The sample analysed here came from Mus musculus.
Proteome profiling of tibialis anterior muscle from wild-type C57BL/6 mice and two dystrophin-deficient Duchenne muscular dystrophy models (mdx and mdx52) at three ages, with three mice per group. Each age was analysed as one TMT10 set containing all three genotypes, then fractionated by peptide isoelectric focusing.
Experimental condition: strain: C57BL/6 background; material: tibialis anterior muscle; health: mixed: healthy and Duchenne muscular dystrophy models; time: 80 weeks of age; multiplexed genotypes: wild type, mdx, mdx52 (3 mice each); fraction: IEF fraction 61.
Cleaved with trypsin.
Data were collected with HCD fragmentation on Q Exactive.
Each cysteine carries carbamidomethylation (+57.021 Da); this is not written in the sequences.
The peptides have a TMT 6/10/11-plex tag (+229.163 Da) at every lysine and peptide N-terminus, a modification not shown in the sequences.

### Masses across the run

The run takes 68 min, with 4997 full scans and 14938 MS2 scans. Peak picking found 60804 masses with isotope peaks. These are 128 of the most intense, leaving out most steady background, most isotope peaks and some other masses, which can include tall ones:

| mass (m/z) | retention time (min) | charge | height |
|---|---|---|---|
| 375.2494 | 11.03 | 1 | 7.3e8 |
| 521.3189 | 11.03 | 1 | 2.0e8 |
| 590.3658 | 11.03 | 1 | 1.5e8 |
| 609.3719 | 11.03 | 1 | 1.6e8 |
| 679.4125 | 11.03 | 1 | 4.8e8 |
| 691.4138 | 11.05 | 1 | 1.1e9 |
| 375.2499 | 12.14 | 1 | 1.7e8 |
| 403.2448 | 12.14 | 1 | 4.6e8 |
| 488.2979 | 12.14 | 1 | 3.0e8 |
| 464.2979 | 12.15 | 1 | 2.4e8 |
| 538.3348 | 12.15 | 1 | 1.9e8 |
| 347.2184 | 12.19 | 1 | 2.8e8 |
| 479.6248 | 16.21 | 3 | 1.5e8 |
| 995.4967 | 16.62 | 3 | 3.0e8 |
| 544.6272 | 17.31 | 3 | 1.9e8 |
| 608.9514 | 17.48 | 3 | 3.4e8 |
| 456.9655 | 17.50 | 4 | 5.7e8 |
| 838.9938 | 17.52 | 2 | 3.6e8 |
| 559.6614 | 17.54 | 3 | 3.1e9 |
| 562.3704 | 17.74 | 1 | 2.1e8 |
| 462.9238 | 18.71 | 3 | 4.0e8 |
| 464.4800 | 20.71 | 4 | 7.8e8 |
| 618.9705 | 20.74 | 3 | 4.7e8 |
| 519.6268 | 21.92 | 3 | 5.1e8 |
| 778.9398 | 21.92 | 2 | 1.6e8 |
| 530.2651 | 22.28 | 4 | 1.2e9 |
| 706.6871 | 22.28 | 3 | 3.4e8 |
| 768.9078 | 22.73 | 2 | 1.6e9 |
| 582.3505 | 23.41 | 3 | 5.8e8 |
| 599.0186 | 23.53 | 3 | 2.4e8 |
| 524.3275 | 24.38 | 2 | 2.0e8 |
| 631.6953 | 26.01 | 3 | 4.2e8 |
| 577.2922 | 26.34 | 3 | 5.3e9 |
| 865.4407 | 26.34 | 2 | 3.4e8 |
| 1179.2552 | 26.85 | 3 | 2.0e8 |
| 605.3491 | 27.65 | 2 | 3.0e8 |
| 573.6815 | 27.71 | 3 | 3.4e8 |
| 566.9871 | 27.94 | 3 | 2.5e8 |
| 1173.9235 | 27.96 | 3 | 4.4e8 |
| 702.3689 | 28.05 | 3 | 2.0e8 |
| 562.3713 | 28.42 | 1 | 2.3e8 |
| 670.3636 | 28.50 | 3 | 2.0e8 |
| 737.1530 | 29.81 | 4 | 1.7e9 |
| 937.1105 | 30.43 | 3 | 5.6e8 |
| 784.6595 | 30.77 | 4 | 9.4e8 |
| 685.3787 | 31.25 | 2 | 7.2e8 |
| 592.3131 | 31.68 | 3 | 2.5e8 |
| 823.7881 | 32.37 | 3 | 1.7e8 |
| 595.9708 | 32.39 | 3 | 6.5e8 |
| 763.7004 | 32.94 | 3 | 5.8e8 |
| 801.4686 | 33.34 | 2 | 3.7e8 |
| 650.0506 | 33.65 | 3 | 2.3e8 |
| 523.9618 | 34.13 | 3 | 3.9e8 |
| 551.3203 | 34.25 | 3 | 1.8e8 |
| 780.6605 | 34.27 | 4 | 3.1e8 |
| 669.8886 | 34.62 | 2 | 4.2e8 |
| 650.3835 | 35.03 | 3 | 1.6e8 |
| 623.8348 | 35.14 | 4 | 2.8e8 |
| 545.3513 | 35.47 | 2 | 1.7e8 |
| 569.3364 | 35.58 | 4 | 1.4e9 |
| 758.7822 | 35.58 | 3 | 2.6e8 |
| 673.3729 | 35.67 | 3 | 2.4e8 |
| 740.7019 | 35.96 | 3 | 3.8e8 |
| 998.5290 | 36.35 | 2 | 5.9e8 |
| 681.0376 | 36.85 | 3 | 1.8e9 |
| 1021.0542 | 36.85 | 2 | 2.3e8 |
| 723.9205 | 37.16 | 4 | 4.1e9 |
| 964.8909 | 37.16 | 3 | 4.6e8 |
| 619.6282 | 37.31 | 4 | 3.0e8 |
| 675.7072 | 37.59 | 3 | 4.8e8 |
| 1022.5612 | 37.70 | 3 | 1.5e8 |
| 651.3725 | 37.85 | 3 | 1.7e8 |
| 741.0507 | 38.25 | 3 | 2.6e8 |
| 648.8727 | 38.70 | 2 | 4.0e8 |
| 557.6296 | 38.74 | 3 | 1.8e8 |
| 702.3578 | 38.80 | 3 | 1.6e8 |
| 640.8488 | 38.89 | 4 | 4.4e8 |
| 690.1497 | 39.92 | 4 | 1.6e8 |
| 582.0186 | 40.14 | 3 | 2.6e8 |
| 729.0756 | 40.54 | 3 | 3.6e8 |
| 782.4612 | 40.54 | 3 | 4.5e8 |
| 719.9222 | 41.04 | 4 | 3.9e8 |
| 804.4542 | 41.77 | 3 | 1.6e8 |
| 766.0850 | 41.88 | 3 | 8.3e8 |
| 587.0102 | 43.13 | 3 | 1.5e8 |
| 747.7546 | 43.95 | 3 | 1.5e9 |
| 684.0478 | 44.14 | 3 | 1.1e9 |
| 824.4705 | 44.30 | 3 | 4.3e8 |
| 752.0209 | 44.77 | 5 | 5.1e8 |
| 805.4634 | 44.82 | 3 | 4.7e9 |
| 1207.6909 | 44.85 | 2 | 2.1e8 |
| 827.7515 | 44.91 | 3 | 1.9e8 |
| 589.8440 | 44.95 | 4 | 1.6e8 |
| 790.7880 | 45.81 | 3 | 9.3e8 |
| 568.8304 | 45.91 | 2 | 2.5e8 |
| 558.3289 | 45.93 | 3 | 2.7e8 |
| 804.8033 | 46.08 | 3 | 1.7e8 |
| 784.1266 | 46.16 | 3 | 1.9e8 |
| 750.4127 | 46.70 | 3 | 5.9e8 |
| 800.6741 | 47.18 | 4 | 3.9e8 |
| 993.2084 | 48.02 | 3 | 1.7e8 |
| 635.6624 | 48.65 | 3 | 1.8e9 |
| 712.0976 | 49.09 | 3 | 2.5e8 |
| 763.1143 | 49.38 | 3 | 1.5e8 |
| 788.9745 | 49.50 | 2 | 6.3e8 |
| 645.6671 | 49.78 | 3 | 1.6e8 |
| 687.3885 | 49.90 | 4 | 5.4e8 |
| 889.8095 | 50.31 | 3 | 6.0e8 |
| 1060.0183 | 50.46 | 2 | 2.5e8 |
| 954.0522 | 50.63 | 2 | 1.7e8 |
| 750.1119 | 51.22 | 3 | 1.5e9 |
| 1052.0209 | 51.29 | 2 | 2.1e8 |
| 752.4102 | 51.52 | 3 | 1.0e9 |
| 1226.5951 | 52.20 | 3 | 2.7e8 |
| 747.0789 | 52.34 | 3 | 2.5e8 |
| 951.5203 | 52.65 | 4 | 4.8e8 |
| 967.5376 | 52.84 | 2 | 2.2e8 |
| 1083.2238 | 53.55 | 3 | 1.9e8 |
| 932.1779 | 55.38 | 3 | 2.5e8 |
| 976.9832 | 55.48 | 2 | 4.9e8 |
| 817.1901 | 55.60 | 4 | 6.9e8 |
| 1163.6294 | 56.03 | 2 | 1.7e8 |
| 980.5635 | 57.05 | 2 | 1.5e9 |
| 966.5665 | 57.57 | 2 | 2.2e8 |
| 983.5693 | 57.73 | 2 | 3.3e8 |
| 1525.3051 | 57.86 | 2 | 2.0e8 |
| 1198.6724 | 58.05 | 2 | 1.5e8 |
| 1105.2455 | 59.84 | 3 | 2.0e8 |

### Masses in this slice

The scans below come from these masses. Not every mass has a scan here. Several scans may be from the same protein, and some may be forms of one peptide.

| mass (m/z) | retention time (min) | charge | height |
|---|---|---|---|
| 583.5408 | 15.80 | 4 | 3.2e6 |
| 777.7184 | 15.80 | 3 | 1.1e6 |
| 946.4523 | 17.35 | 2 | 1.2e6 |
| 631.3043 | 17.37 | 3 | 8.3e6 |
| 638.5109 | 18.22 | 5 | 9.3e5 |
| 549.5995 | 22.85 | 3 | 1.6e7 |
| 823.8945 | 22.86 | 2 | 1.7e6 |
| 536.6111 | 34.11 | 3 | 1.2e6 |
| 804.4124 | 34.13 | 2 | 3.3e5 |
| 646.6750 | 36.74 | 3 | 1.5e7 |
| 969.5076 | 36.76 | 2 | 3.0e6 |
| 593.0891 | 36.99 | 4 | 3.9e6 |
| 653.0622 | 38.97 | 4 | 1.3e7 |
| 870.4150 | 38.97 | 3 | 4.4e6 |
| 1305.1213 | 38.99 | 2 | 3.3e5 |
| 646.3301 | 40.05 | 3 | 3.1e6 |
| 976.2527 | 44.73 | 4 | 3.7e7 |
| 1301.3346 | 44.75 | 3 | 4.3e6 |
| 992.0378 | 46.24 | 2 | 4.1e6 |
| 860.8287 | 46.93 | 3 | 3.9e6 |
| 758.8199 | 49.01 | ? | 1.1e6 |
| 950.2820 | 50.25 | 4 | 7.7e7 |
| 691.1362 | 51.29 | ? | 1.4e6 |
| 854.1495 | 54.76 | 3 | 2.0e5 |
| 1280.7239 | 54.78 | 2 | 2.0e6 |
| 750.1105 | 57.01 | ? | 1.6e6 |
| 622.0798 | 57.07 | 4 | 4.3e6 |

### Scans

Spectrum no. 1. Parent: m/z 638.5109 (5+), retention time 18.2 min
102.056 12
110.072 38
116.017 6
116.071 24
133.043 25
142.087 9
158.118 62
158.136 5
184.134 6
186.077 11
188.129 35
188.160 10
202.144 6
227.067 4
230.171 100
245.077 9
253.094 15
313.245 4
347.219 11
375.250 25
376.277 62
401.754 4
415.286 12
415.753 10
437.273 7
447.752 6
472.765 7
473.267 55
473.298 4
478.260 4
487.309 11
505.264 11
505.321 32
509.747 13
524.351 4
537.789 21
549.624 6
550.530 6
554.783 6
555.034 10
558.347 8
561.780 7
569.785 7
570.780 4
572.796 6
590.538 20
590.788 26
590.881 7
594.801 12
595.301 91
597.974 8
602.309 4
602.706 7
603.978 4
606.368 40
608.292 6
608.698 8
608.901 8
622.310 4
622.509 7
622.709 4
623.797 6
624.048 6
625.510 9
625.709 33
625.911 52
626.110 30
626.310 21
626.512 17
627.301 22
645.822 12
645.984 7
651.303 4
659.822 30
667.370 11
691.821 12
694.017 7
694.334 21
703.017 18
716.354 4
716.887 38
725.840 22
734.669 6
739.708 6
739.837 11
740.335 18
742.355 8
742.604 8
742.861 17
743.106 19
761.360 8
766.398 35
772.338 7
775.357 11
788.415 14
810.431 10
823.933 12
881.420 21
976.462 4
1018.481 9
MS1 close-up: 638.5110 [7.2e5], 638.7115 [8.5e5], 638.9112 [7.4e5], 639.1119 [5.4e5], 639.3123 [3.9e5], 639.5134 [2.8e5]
Ions assigned: 230.17 [cleaved tag], 376.28 [y1], 625.91 [p-CH4SO⁵⁺+i], 606.37 [y3], 716.89 [y8²⁺], 110.07 [H immonium], 766.40 [y4], 625.71 [p-CH4SO⁵⁺], 505.32 [y2], 626.11 [p-CH4SO⁵⁺+2i], 133.04 [C(cam) immonium], 627.30 [b6²⁺], 881.42 [y5], 626.31 [p-CH4SO⁵⁺+3i], 788.42 [y9²⁺], 509.75 [y6²⁺], 102.06 [E immonium], 691.82 [b7²⁺], 823.93 [y10²⁺], 667.37 [int(GKHD)], 487.31 [y2-H2O], 505.26 [b4²⁺], 1018.48 [y6], 558.35 [int(E[Methyl]GK)], 569.79 [b5²⁺], 645.98 [y12³⁺], 447.75 [b3²⁺], 549.62 [y10³⁺], 478.26 [y8³⁺]
Interpretation: M[Oxidation]CKDEDECAE[Methyl]GKHDCTEK, probability 90%

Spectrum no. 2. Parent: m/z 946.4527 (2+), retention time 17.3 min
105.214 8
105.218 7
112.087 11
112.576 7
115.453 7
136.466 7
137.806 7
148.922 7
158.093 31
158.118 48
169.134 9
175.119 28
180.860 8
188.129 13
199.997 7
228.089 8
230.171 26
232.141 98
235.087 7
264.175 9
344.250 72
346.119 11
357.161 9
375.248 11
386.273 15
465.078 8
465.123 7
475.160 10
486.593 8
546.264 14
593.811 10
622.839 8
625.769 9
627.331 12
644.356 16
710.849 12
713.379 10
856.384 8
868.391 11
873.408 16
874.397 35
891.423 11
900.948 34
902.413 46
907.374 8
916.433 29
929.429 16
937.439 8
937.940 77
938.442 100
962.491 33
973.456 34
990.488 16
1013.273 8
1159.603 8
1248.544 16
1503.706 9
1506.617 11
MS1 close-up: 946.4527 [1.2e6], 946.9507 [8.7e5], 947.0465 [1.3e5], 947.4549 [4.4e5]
Ions assigned: 938.44 [p-NH3²⁺+i], 232.14 [y2], 937.94 [p-NH3²⁺], 902.41 [y8], 874.40 [b5-NH3], 973.46 [b6-NH3], 962.49 [a6], 158.09 [y1-NH3], 175.12 [y1], 230.17 [cleaved tag], 873.41 [b5-H2O], 990.49 [b6], 644.36 [b3], 1248.54 [y11], 386.27 [b1], 546.26 [y5], 627.33 [b3-NH3], 346.12 [int(CGQ)], 1506.62 [y13], 891.42 [b5], 112.09 [R-NH3 immonium], 593.81 [b8²⁺], 475.16 [int(CGQE)], 357.16 [int(PVC)], 937.44 [p-H2O²⁺]
Interpretation: REECSVPVCGQEGR, probability 99%

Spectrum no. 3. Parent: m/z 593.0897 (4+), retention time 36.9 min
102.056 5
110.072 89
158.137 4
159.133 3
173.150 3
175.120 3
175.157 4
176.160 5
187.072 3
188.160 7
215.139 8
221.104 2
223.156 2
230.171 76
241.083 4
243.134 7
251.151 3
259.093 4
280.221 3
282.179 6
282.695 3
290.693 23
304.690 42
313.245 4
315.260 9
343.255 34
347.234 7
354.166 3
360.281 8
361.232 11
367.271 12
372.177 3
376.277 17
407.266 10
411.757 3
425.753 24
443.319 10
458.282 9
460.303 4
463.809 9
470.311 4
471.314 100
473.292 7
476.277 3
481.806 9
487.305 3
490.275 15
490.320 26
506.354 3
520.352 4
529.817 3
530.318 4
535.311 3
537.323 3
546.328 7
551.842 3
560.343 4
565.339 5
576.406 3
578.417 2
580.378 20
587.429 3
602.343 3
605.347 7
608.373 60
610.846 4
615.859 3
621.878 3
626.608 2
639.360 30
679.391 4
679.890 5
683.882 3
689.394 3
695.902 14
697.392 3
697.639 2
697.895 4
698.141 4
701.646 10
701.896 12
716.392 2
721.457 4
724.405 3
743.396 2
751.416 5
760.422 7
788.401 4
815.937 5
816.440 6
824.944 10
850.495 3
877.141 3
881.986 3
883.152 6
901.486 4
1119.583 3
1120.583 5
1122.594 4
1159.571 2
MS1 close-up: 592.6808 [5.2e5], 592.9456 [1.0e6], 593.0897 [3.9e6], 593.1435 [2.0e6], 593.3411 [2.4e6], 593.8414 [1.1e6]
Ions assigned: 471.31 [b2], 110.07 [H immonium], 230.17 [cleaved tag], 608.37 [b3], 304.69 [b3²⁺], 343.26 [b1], 639.36 [y7²⁺], 490.32 [y2], 425.75 [b5²⁺], 580.38 [a3], 376.28 [y1], 490.28 [b6²⁺], 695.90 [y8²⁺], 361.23 [b4²⁺], 443.32 [a2], 824.94 [y10²⁺], 481.81 [y4²⁺], 315.26 [a1], 215.14 [int(LE-CO)], 605.35 [y3], 243.13 [int(LE)], 546.33 [y5²⁺], 760.42 [y9²⁺], 473.29 [y2-NH3], 816.44 [y10-H2O²⁺+i], 102.06 [E immonium], 751.42 [y9-H2O²⁺], 815.94 [y10-H2O²⁺], 259.09 [int(EE)], 610.85 [y6²⁺], 721.46 [b4], 241.08 [int(EE-H2O)], 372.18 [int(LEE)], 537.32 [y5-H2O²⁺], 251.15 [int(HL)], 187.07 [int(GE)], 487.31 [int(EK)], 850.50 [b5], 354.17 [int(LEE-H2O)], 223.16 [int(HL-CO)]
Interpretation: LQHLEELGEEKDNK, probability 99%

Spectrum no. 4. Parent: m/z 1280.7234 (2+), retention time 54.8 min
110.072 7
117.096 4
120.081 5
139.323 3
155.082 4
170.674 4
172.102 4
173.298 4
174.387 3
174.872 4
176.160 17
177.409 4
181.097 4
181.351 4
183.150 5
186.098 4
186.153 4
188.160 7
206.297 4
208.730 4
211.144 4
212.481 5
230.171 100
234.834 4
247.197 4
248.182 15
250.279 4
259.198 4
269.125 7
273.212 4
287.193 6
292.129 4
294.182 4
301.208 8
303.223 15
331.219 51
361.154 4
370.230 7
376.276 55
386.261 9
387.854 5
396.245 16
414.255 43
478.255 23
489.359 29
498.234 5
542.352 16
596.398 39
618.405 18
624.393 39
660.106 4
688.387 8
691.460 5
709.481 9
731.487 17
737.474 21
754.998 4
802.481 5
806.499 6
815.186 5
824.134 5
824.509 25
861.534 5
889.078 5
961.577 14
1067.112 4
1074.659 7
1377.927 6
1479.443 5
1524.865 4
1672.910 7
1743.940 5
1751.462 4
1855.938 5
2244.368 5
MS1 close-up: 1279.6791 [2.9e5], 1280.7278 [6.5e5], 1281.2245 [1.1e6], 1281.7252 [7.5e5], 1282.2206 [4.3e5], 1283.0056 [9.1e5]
Ions assigned: 230.17 [cleaved tag], 376.28 [y1], 331.22 [b1], 414.26 [b2-CH4SO], 624.39 [b4-CH4SO], 489.36 [y2], 824.51 [b6-CH4SO], 478.26 [b2], 737.47 [b5-CH4SO], 618.41 [y3], 731.49 [y4], 303.22 [a1], 961.58 [y6], 688.39 [b4], 1672.91 [y13], 1074.66 [y7], 269.13 [int(PGN)], 498.23 [int(PGNTQ)]
Interpretation: TM[Oxidation]PILSPGNTQTLTELELK, probability 99%

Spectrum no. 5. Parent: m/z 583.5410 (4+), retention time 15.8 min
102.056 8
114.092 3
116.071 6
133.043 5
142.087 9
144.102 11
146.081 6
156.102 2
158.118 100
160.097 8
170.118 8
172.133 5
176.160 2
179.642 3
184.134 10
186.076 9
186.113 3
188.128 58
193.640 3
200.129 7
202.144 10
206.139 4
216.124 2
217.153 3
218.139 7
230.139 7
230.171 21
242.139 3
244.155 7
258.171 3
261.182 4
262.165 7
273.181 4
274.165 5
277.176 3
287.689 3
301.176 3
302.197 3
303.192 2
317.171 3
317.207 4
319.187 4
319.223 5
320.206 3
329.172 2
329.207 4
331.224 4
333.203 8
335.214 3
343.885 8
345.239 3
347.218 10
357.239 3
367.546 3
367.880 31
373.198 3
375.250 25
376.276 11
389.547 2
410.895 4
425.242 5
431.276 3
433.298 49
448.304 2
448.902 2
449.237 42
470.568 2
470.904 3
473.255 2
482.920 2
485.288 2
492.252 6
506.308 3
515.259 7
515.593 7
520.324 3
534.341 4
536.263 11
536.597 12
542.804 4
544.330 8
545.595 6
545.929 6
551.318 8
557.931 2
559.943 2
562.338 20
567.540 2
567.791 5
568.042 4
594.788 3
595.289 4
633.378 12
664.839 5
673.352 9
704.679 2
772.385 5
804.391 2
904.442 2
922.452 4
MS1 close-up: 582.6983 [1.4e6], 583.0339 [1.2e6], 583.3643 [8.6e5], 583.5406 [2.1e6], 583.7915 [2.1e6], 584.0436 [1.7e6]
Ions assigned: 433.30 [y2], 230.17 [cleaved tag], 562.34 [y3], 633.38 [y4], 376.28 [y1], 102.06 [E immonium], 544.33 [y3-H2O], 133.04 [C(cam) immonium], 567.79 [p-CH4SO⁴⁺+i], 922.45 [y6], 568.04 [p-CH4SO⁴⁺+2i], 470.90 [b7³⁺+i], 193.64 [b1²⁺], 217.15 [y2²⁺], 470.57 [b7³⁺], 567.54 [p-CH4SO⁴⁺], 904.44 [y6-H2O]
Interpretation: RM[Oxidation]CKDEDECAEGK, probability 90%

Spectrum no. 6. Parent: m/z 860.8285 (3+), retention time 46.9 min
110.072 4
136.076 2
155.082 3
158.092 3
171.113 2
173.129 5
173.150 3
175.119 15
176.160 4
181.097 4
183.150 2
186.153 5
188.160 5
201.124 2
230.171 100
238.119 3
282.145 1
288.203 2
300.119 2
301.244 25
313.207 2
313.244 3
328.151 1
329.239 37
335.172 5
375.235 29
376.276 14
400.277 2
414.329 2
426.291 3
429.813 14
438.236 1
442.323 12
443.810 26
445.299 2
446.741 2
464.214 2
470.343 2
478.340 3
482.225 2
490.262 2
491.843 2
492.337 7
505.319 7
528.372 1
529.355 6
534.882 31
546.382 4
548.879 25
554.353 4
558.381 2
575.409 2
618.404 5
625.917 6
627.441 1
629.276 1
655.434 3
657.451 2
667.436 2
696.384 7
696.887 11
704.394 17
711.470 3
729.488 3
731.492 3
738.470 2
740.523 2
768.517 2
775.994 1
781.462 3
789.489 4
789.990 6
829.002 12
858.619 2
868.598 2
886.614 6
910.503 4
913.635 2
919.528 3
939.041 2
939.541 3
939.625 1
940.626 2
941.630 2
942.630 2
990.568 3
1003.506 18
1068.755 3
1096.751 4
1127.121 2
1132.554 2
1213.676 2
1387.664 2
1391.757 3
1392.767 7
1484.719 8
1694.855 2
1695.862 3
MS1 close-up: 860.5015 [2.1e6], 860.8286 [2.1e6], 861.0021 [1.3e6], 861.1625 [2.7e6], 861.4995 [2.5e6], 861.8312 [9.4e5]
Ions assigned: 230.17 [cleaved tag], 329.24 [b1], 375.24 [y3], 443.81 [b4²⁺], 548.88 [b6²⁺], 301.24 [a1], 1003.51 [y9], 704.39 [y6], 175.12 [y1], 829.00 [b12-H2O²⁺], 442.32 [b2], 1484.72 [y14], 492.34 [b5²⁺], 789.99 [b11²⁺+i], 886.61 [b4], 529.36 [b3], 625.92 [b8²⁺], 173.13 [int(IS-CO)], 1096.75 [b6], 789.49 [b11²⁺], 155.08 [int(PG)], 158.09 [y1-NH3], 1695.86 [y16+i], 939.54 [b14²⁺+i], 1068.76 [a6], 655.43 [int(ISKP)], 558.38 [int(ISK)], 445.30 [int(SK)], 482.23 [int(PGPTE)], 1387.66 [y13], 858.62 [a4], 300.12 [int(PSD)], 201.12 [int(IS)], 414.33 [a2], 490.26 [y4], 939.04 [b14²⁺], 288.20 [y2], 1132.55 [y10], 868.60 [b4-H2O], 1694.86 [y16], 629.28 [int(PSDTLD)], 328.15 [int(PTE)]
Interpretation: VISKPLPGPTEPSDTLDSIR, probability 99%

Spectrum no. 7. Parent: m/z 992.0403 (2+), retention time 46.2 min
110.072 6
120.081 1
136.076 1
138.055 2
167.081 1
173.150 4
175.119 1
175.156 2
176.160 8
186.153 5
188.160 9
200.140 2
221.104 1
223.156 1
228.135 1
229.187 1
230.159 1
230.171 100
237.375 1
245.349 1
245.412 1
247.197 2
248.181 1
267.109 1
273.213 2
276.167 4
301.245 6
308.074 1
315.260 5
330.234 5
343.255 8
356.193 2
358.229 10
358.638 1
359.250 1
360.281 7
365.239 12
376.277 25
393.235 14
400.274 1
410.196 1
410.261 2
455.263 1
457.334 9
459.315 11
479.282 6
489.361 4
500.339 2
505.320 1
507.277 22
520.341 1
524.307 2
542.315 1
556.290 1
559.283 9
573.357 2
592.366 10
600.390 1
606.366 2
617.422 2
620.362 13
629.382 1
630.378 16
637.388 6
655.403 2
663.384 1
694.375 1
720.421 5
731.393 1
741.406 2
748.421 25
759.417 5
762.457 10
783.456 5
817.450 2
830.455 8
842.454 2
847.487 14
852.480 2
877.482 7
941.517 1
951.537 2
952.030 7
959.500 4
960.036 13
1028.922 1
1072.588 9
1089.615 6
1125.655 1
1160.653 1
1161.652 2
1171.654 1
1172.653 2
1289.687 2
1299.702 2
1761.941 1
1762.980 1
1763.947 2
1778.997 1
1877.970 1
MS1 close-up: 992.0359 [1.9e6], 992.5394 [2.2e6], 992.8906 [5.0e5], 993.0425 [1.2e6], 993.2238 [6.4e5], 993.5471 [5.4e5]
Ions assigned: 230.17 [cleaved tag], 376.28 [y1], 748.42 [b4], 507.28 [b2], 630.38 [y4-CH4SO], 847.49 [b5], 393.24 [b1], 620.36 [b3], 960.04 [p-CH4SO²⁺], 365.24 [a1], 459.32 [y2-CH4SO], 592.37 [a3], 1072.59 [b7-NH3], 830.46 [b5-NH3], 479.28 [a2], 1089.62 [b7], 759.42 [y5-CH4SO], 720.42 [a4], 959.50 [y7-CH4SO], 356.19 [int(NLQ)], 573.36 [y3-CH4SO], 1289.69 [b9], 1161.65 [b8+i], 136.08 [Y immonium], 1160.65 [b8], 694.38 [y4], 359.25 [y1-NH3], 1171.65 [y9-CH4SO], 731.39 [b4-NH3], 455.26 [int(NLQV)]
Interpretation: YNLQVLEAEGNM[Oxidation]K, probability 99%

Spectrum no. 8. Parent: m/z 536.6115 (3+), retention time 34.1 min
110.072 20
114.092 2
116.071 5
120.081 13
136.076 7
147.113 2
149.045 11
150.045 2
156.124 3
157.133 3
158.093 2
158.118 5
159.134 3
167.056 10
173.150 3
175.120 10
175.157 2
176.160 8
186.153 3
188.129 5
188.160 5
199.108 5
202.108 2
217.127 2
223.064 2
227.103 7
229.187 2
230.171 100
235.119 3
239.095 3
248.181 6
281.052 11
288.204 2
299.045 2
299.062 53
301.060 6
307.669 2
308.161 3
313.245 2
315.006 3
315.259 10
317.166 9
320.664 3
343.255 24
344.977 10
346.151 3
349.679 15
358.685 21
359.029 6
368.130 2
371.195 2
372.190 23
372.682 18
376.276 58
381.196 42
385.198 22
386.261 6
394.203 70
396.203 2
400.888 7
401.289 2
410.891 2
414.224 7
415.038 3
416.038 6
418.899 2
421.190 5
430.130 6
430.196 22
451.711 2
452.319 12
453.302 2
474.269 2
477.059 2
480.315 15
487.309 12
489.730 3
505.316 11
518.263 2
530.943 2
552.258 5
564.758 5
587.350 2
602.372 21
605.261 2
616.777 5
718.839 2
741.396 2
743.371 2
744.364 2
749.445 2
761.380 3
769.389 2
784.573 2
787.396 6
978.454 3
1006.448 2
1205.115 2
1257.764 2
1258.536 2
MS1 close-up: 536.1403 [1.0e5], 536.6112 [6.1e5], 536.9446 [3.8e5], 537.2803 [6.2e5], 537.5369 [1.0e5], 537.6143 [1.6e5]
Ions assigned: 230.17 [cleaved tag], 376.28 [y1], 343.26 [b1], 430.20 [b5²⁺], 602.37 [y3], 110.07 [H immonium], 372.68 [b4²⁺], 480.32 [b2], 120.08 [F immonium], 487.31 [y2-H2O], 452.32 [a2], 505.32 [y2], 315.26 [a1], 421.19 [b5-H2O²⁺], 564.76 [y7²⁺], 552.26 [b7²⁺], 616.78 [b8²⁺], 978.45 [a6], 749.45 [y4], 1006.45 [b6], 744.36 [b4]
Interpretation: LHPEDFPEK, carrying a calcium ion in place of two protons (+37.947 Da) at an undetermined site, probability 90%

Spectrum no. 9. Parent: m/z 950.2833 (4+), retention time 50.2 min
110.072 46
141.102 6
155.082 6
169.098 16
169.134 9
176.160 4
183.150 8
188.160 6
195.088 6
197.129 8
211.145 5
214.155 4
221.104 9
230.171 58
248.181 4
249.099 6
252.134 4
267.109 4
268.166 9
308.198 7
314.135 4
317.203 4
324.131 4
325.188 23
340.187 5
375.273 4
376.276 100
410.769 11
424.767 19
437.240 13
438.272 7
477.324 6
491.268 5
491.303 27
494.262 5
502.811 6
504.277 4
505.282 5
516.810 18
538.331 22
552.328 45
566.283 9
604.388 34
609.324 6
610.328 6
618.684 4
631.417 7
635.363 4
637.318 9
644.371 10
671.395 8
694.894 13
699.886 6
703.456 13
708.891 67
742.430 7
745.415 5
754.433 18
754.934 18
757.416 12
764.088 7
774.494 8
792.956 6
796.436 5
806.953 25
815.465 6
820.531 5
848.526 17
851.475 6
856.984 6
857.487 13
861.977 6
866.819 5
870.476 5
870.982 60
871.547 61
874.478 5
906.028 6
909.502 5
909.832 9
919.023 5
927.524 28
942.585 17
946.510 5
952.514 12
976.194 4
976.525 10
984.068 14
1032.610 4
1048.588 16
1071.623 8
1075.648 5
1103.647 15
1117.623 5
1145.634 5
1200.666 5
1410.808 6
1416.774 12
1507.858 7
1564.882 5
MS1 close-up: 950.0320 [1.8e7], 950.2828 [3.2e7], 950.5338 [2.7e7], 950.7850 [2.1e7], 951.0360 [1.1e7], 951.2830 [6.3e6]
Ions assigned: 376.28 [y1], 708.89 [b10²⁺], 871.55 [y6], 870.98 [b13²⁺], 230.17 [cleaved tag], 110.07 [H immonium], 552.33 [b7²⁺], 604.39 [y3], 927.52 [b14²⁺], 491.30 [y2], 806.95 [b12²⁺], 325.19 [int(PVQ)], 424.77 [b4²⁺], 754.93 [y12²⁺+i], 516.81 [b6²⁺], 754.43 [y12²⁺], 848.53 [b4], 942.59 [y7], 1048.59 [b16²⁺], 169.10 [int(AP)], 1103.65 [b7], 984.07 [b15²⁺], 703.46 [y4], 437.24 [int(PPLE)], 757.42 [b11²⁺], 1416.77 [b10], 952.51 [b23³⁺], 976.53 [b24³⁺+i], 644.37 [b9²⁺], 566.28 [int(PPLEE)], 268.17 [int(PAV)], 169.13 [int(PV-CO)], 637.32 [int(PPLEEA)], 909.83 [b22³⁺+i], 774.49 [y5], 1071.62 [y8], 183.15 [int(PL-CO)], 197.13 [int(PV)], 438.27 [int(PVQL)], 764.09 [b18³⁺], 1507.86 [y12], 308.20 [int(PPL)], 249.10 [int(EH-H2O)], 699.89 [b10-H2O²⁺], 155.08 [int(GP)], 141.10 [int(AP-CO)], 861.98 [b13-H2O²⁺], 195.09 [int(HG)], 1410.81 [y11], 851.48 [y14²⁺], 1075.65 [a7], 340.19 [int(PLE)], 1564.88 [y13], 1200.67 [y9], 820.53 [a4], 211.15 [int(PL)], 1145.63 [b18²⁺], 909.50 [b22³⁺], 491.27 [b3], 796.44 [b19³⁺], 976.19 [b24³⁺], 317.20 [b1], 267.11 [int(EH)], 314.14 [int(PSE)], 252.13 [int(GPP)], 1032.61 [b6], 635.36 [b9-H2O²⁺], 324.13 [int(EHG)]
Interpretation: SSSKPSAPSEPVQLLEHGPPLEEAPAVLDK selected as M+1, probability 99%

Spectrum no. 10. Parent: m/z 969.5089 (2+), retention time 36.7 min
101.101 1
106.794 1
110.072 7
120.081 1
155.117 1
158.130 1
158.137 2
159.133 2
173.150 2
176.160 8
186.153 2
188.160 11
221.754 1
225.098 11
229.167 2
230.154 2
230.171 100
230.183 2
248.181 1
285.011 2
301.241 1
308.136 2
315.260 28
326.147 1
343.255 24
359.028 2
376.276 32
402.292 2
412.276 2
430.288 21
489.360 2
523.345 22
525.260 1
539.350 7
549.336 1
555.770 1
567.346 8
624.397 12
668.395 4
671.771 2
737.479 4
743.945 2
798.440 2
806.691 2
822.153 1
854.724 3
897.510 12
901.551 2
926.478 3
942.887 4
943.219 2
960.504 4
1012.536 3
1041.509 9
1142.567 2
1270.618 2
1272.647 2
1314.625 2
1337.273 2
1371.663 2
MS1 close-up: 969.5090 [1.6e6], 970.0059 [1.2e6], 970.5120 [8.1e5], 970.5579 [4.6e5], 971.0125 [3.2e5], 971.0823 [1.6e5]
Ions assigned: 230.17 [cleaved tag], 376.28 [y1], 315.26 [a1], 343.26 [b1], 523.35 [y2], 430.29 [b2], 897.51 [y5], 624.40 [y3], 225.10 [int(SH)], 1041.51 [b7], 567.35 [b3], 110.07 [H immonium], 539.35 [a3], 668.40 [b4], 960.50 [p-H2O²⁺], 737.48 [y4], 926.48 [b6], 1012.54 [y6], 308.14 [int(SHT-H2O)], 1371.66 [y9], 412.28 [b2-H2O], 402.29 [a2], 1270.62 [y8], 1314.63 [b9], 549.34 [b3-H2O], 326.15 [int(SHT)], 120.08 [F immonium]
Interpretation: ISHTEEDCLTFK, probability 99%

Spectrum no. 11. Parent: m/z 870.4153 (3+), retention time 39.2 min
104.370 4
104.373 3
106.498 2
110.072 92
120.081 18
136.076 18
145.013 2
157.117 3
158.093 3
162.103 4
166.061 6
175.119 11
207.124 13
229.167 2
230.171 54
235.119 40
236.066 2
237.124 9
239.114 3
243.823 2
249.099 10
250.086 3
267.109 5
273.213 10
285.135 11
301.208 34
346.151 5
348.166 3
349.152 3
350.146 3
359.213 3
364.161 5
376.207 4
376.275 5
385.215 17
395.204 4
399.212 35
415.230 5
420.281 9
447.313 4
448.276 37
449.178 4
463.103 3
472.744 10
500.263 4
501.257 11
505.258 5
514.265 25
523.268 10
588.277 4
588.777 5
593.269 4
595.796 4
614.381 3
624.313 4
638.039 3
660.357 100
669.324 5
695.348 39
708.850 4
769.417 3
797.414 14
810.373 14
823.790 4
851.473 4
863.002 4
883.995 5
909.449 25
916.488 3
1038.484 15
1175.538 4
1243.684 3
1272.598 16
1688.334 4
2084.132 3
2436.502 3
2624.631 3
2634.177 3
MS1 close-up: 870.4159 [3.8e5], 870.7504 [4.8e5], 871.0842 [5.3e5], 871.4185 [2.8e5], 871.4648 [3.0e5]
Ions assigned: 660.36 [b4], 110.07 [H immonium], 230.17 [cleaved tag], 235.12 [int(PH)], 695.35 [y6], 448.28 [b2], 399.21 [b5²⁺], 301.21 [b1], 514.27 [b7-H2O²⁺], 909.45 [y8], 136.08 [Y immonium], 120.08 [F immonium], 1272.60 [y11], 1038.48 [y9], 797.41 [b5], 810.37 [y7], 207.12 [int(PH-CO)], 285.14 [int(HF)], 175.12 [y1], 472.74 [b6²⁺], 523.27 [y4], 273.21 [a1], 249.10 [int(HE-H2O)], 420.28 [a2], 669.32 [b9²⁺], 588.78 [y10²⁺+i], 346.15 [int(EPH-H2O)], 267.11 [int(HE)], 364.16 [int(EPH)], 1175.54 [y10], 395.20 [y3], 595.80 [b8-H2O²⁺], 588.28 [y10²⁺], 708.85 [b10-H2O²⁺], 624.31 [y5], 769.42 [a5], 239.11 [int(HE-CO)], 350.15 [int(PDH)], 349.15 [int(QGY)], 158.09 [y1-NH3]
Interpretation: AFPDHFTYEPHEVDATQGYR, probability 99%

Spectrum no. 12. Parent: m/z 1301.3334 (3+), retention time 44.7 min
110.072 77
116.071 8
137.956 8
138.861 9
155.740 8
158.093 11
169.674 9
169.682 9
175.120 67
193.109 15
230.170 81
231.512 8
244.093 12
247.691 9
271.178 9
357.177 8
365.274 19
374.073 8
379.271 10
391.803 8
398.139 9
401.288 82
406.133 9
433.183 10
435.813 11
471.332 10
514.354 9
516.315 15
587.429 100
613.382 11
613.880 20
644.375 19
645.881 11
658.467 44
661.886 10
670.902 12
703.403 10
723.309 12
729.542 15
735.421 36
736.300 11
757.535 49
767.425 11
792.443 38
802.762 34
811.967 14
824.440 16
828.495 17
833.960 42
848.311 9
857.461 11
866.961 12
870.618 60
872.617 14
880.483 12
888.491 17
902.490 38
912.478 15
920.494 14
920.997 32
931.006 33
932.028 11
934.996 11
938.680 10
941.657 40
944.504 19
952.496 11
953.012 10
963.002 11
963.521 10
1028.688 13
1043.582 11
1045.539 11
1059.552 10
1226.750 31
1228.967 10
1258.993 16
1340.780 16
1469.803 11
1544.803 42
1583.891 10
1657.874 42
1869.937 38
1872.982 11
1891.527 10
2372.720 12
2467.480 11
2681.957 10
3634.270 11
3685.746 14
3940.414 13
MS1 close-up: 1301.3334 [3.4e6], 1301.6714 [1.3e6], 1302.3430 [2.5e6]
Ions assigned: 587.43 [b1], 401.29 [y3], 230.17 [cleaved tag], 110.07 [H immonium], 175.12 [y1], 870.62 [b4], 757.54 [b3], 658.47 [b2], 1544.80 [y15], 941.66 [b5], 1226.75 [b8-CH4SO], 644.38 [y5], 828.50 [y7], 824.44 [b11²⁺], 516.32 [y4], 729.54 [a3], 1028.69 [b6], 244.09 [int(NE)], 435.81 [b4²⁺], 645.88 [b8²⁺], 1043.58 [y9], 1045.54 [y20-H2O²⁺], 767.43 [b10²⁺], 158.09 [y1-NH3], 1583.89 [b11-CH4SO], 471.33 [b5²⁺], 379.27 [b3²⁺], 271.18 [y2-NH3], 357.18 [int(IQD)]
Interpretation: KAVLASM[Oxidation]DNENM[Oxidation]HTPDIGGQGTTSQAIQDIIR, probability 99%

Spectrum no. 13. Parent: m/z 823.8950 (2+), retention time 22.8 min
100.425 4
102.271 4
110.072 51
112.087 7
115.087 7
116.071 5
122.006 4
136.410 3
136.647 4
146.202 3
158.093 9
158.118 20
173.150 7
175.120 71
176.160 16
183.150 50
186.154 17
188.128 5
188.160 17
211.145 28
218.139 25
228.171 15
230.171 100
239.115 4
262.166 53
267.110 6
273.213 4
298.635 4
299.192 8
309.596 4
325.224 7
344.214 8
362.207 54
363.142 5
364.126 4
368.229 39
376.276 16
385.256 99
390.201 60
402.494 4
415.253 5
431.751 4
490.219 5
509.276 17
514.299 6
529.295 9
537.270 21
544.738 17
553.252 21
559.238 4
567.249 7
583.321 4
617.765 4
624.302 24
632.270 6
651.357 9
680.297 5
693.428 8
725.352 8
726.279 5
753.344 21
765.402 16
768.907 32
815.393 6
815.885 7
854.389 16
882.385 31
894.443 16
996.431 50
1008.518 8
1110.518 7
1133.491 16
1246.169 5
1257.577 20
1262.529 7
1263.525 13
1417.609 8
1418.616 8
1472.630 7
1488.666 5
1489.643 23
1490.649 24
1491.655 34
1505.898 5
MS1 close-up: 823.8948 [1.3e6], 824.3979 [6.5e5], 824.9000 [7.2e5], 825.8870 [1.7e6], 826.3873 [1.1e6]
Ions assigned: 230.17 [cleaved tag], 385.26 [y3], 175.12 [y1], 390.20 [b1], 362.21 [a1], 110.07 [H immonium], 996.43 [b6], 183.15 [int(PL-CO)], 368.23 [y3-NH3], 882.39 [b5], 211.15 [int(PL)], 624.30 [b3], 753.34 [b4], 537.27 [b2], 1257.58 [y10], 509.28 [a2], 894.44 [y7], 854.39 [a5], 1133.49 [b7], 765.40 [y6], 158.09 [y1-NH3], 651.36 [y5], 725.35 [a4], 1262.53 [b8], 1110.52 [y9], 112.09 [R-NH3 immonium], 567.25 [b7²⁺], 267.11 [int(HE)], 514.30 [y4], 680.30 [b9²⁺], 239.12 [int(HE-CO)]
Interpretation: CFSEENHEPLR, probability 99%

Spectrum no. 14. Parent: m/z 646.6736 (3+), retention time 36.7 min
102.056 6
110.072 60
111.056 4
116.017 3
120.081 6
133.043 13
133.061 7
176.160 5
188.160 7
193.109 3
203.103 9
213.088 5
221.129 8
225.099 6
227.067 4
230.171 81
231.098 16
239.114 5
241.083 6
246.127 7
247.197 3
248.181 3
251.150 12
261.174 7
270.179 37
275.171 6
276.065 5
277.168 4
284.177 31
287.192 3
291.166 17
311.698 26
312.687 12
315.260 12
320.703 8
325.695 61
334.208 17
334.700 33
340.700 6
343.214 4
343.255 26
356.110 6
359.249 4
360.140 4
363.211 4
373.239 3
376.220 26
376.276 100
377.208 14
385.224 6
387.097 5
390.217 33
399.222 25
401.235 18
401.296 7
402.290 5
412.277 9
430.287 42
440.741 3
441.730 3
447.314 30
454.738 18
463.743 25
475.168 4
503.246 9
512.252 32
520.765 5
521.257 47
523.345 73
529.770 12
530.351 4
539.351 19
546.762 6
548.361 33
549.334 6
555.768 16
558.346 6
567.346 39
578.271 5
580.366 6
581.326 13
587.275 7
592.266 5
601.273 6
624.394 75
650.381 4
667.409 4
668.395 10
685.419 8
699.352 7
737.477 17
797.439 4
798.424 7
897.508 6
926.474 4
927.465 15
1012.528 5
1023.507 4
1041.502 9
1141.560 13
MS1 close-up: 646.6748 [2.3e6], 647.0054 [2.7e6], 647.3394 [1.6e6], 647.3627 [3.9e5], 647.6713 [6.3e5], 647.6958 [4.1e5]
The same neutral mass as scan 10, in a different charge state and at about the same time. Recurring here: scan 10's b6, b7, y1, y2, y3, y4, y5 and y6.
Ions assigned: 376.28 [y1], 230.17 [cleaved tag], 624.39 [y3], 523.35 [y2], 325.70 [b4-H2O²⁺], 110.07 [H immonium], 521.26 [b7²⁺], 430.29 [b2], 567.35 [b3], 334.70 [b4²⁺], 390.22 [b5-H2O²⁺], 512.25 [b7-H2O²⁺], 284.18 [b3²⁺], 343.26 [b1], 463.74 [b6²⁺], 399.22 [b5²⁺], 539.35 [a3], 454.74 [b6-H2O²⁺], 737.48 [y4], 231.10 [int(TE)], 133.04 [C(cam) immonium], 315.26 [a1], 668.40 [b4], 203.10 [int(TE-CO)], 1041.50 [b7], 412.28 [b2-H2O], 120.08 [F immonium], 102.06 [E immonium], 549.33 [b3-H2O], 897.51 [y5], 601.27 [b8²⁺], 225.10 [int(SH)], 275.17 [b3-H2O²⁺], 213.09 [int(TE-H2O)], 592.27 [b8-H2O²⁺], 276.07 [int(DC)], 402.29 [a2], 239.11 [int(HT)], 1012.53 [y6], 797.44 [b5], 650.38 [b4-H2O], 475.17 [int(TEED)], 359.25 [y1-NH3], 360.14 [int(TEE)], 926.47 [b6], 440.74 [y5-NH3²⁺]
Interpretation: ISHTEEDCLTFK, probability 99%

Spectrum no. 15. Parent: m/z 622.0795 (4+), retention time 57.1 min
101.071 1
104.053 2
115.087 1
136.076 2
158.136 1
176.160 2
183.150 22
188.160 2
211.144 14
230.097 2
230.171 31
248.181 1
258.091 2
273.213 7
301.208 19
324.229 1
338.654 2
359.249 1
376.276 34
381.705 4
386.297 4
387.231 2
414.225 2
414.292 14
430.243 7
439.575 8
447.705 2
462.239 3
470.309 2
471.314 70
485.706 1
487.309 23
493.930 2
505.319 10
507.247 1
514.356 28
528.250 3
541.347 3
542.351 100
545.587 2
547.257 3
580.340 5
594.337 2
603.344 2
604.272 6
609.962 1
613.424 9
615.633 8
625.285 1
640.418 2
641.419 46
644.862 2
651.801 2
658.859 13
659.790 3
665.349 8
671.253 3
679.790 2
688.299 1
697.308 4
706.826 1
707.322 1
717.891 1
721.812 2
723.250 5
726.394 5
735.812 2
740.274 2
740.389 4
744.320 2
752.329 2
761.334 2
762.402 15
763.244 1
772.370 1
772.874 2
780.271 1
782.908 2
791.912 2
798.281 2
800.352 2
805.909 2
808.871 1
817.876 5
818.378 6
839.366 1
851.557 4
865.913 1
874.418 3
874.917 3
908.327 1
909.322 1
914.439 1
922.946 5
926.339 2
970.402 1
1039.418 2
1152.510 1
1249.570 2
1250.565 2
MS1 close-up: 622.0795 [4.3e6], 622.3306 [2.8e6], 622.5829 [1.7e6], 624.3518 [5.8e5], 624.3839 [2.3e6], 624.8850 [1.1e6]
Ions assigned: 542.35 [b4], 471.31 [b3], 641.42 [b5], 376.28 [y1], 230.17 [cleaved tag], 514.36 [a4], 487.31 [y2-H2O], 183.15 [int(PL-CO)], 301.21 [b1], 762.40 [y4], 211.14 [int(PL)], 414.29 [b2], 505.32 [y2], 613.42 [a5], 665.35 [y3], 273.21 [a1], 818.38 [y11²⁺+i], 817.88 [y11²⁺], 922.95 [y13²⁺], 697.31 [y9²⁺], 386.30 [a2], 851.56 [b7], 381.71 [y4²⁺], 874.92 [y12²⁺+i], 659.79 [y8-H2O²⁺], 874.42 [y12²⁺], 752.33 [y10-H2O²⁺], 761.33 [y10²⁺], 258.09 [int(PC)], 230.10 [int(PC-CO)], 104.05 [M immonium], 136.08 [Y immonium], 865.91 [y12-NH3²⁺], 359.25 [y1-NH3], 324.23 [int(PLI)], 688.30 [y9-H2O²⁺], 914.44 [y13-NH3²⁺], 808.87 [y11-H2O²⁺], 101.07 [Q immonium]
Interpretation: AIGAVPLIQGEYMIPCEK with a calcium ion in place of two protons (+37.947 Da) (unlocalised), probability 90%

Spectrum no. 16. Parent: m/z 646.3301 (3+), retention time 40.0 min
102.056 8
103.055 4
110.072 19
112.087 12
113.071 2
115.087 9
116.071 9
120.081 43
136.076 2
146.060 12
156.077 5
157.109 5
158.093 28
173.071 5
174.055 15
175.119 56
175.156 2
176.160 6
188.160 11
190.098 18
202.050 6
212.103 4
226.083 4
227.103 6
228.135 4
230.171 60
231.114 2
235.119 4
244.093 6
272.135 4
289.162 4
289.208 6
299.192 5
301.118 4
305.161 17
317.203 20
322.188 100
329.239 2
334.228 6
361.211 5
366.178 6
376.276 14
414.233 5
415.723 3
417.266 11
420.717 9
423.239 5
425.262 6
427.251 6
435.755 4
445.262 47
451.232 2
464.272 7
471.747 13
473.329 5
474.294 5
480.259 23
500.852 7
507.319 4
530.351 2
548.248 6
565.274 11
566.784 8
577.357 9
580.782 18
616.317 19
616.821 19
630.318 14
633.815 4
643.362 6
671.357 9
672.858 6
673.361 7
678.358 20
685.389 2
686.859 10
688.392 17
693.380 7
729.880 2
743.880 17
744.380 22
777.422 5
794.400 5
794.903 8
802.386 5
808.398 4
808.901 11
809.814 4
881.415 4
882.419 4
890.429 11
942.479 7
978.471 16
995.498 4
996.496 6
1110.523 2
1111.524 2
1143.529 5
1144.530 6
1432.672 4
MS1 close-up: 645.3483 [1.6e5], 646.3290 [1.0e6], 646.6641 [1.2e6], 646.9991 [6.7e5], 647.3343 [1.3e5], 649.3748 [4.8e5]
Ions assigned: 322.19 [y2], 230.17 [cleaved tag], 175.12 [y1], 445.26 [b2], 120.08 [F immonium], 158.09 [y1-NH3], 744.38 [b10²⁺+i], 678.36 [y5], 317.20 [b1], 580.78 [b7²⁺], 305.16 [y2-NH3], 743.88 [b10²⁺], 978.47 [y7-NH3], 630.32 [b8²⁺], 471.75 [b6²⁺], 112.09 [R-NH3 immonium], 565.27 [y4], 417.27 [a2], 686.86 [b9²⁺], 671.36 [b4], 102.06 [E immonium], 942.48 [b6], 548.25 [y4-NH3], 227.10 [int(PE)], 427.25 [b2-H2O], 643.36 [a4], 244.09 [int(NE)], 289.21 [a1], 1144.53 [b7-NH3+i], 777.42 [y6], 1143.53 [b7-NH3], 157.11 [y1-H2O], 802.39 [y12-NH3²⁺], 414.23 [b5²⁺], 228.14 [int(LN)], 633.82 [y9²⁺], 272.14 [int(RD)], 995.50 [y7], 226.08 [int(NE-H2O)], 808.40 [b11²⁺], 1111.52 [y8+i], 451.23 [y3], 1110.52 [y8]
Interpretation: SQPERDW[Dioxidation]VLNEFR, probability 90%

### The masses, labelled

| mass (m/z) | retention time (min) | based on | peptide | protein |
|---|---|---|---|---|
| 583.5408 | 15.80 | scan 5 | RM[Oxidation]CKDEDECAEGK | Fbn1 |
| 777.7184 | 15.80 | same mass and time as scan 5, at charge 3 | RM[Oxidation]CKDEDECAEGK | Fbn1 |
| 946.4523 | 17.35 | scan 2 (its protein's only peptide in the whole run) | REECSVPVCGQEGR | F2 (rests on one peptide) |
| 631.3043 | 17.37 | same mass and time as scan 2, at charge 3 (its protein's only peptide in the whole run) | REECSVPVCGQEGR | F2 (rests on one peptide) |
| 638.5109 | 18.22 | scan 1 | M[Oxidation]CKDEDECAE[Methyl]GKHDCTEK | Fbn1 |
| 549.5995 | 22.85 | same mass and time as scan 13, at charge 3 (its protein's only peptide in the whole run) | CFSEENHEPLR | Vps35 (rests on one peptide) |
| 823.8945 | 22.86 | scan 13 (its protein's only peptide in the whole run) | CFSEENHEPLR | Vps35 (rests on one peptide) |
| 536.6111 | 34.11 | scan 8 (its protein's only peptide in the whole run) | LHPEDFPEK, carrying a calcium ion in place of two protons (+37.947 Da) at an undetermined site | Ndufc2 (rests on one peptide) |
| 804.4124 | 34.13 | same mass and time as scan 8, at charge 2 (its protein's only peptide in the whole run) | LHPEDFPEK with a calcium ion in place of two protons (+37.947 Da); the site is not settled | Ndufc2 (rests on one peptide) |
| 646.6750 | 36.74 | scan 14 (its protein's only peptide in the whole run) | ISHTEEDCLTFK | C3 (rests on one peptide) |
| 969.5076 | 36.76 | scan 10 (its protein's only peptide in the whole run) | ISHTEEDCLTFK | C3 (rests on one peptide) |
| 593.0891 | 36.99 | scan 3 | LQHLEELGEEKDNK | Golga4 |
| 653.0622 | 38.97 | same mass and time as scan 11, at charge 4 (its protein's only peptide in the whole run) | AFPDHFTYEPHEVDATQGYR | Gys1 (rests on one peptide) |
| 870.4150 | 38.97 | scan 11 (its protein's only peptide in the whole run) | AFPDHFTYEPHEVDATQGYR | Gys1 (rests on one peptide) |
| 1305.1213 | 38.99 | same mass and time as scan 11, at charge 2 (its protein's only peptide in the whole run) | AFPDHFTYEPHEVDATQGYR | Gys1 (rests on one peptide) |
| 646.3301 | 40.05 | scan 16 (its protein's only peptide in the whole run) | SQPERDW[Dioxidation]VLNEFR | Ddx17 (rests on one peptide) |
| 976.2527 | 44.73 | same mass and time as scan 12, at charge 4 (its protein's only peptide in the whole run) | KAVLASM[Oxidation]DNENM[Oxidation]HTPDIGGQGTTSQAIQDIIR | Idh3g (rests on one peptide) |
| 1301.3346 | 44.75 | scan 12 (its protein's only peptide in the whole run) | KAVLASM[Oxidation]DNENM[Oxidation]HTPDIGGQGTTSQAIQDIIR | Idh3g (rests on one peptide) |
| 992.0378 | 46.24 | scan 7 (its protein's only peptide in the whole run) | YNLQVLEAEGNM[Oxidation]K | Flad1 (rests on one peptide) |
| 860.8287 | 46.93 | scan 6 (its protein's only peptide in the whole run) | VISKPLPGPTEPSDTLDSIR | Smtn (rests on one peptide) |
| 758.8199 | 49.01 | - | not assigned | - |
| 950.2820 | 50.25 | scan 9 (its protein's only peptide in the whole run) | SSSKPSAPSEPVQLLEHGPPLEEAPAVLDK selected as M+1 | Speg (rests on one peptide) |
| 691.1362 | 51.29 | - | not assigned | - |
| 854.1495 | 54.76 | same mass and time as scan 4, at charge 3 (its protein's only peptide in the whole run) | TM[Oxidation]PILSPGNTQTLTELELK | Nup85 (rests on one peptide) |
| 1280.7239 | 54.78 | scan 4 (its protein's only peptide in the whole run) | TM[Oxidation]PILSPGNTQTLTELELK | Nup85 (rests on one peptide) |
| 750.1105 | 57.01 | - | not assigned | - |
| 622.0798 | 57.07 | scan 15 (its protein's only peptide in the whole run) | AIGAVPLIQGEYMIPCEK and a calcium ion in place of two protons (+37.947 Da), position not fixed by the fragments | Ctsd (rests on one peptide) |

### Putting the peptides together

- Scans 1 and 5: 2 peptides of Fibrillin-1 (Fbn1, Q61554). These scans cover residues 2245-2263 of its 2873 residues.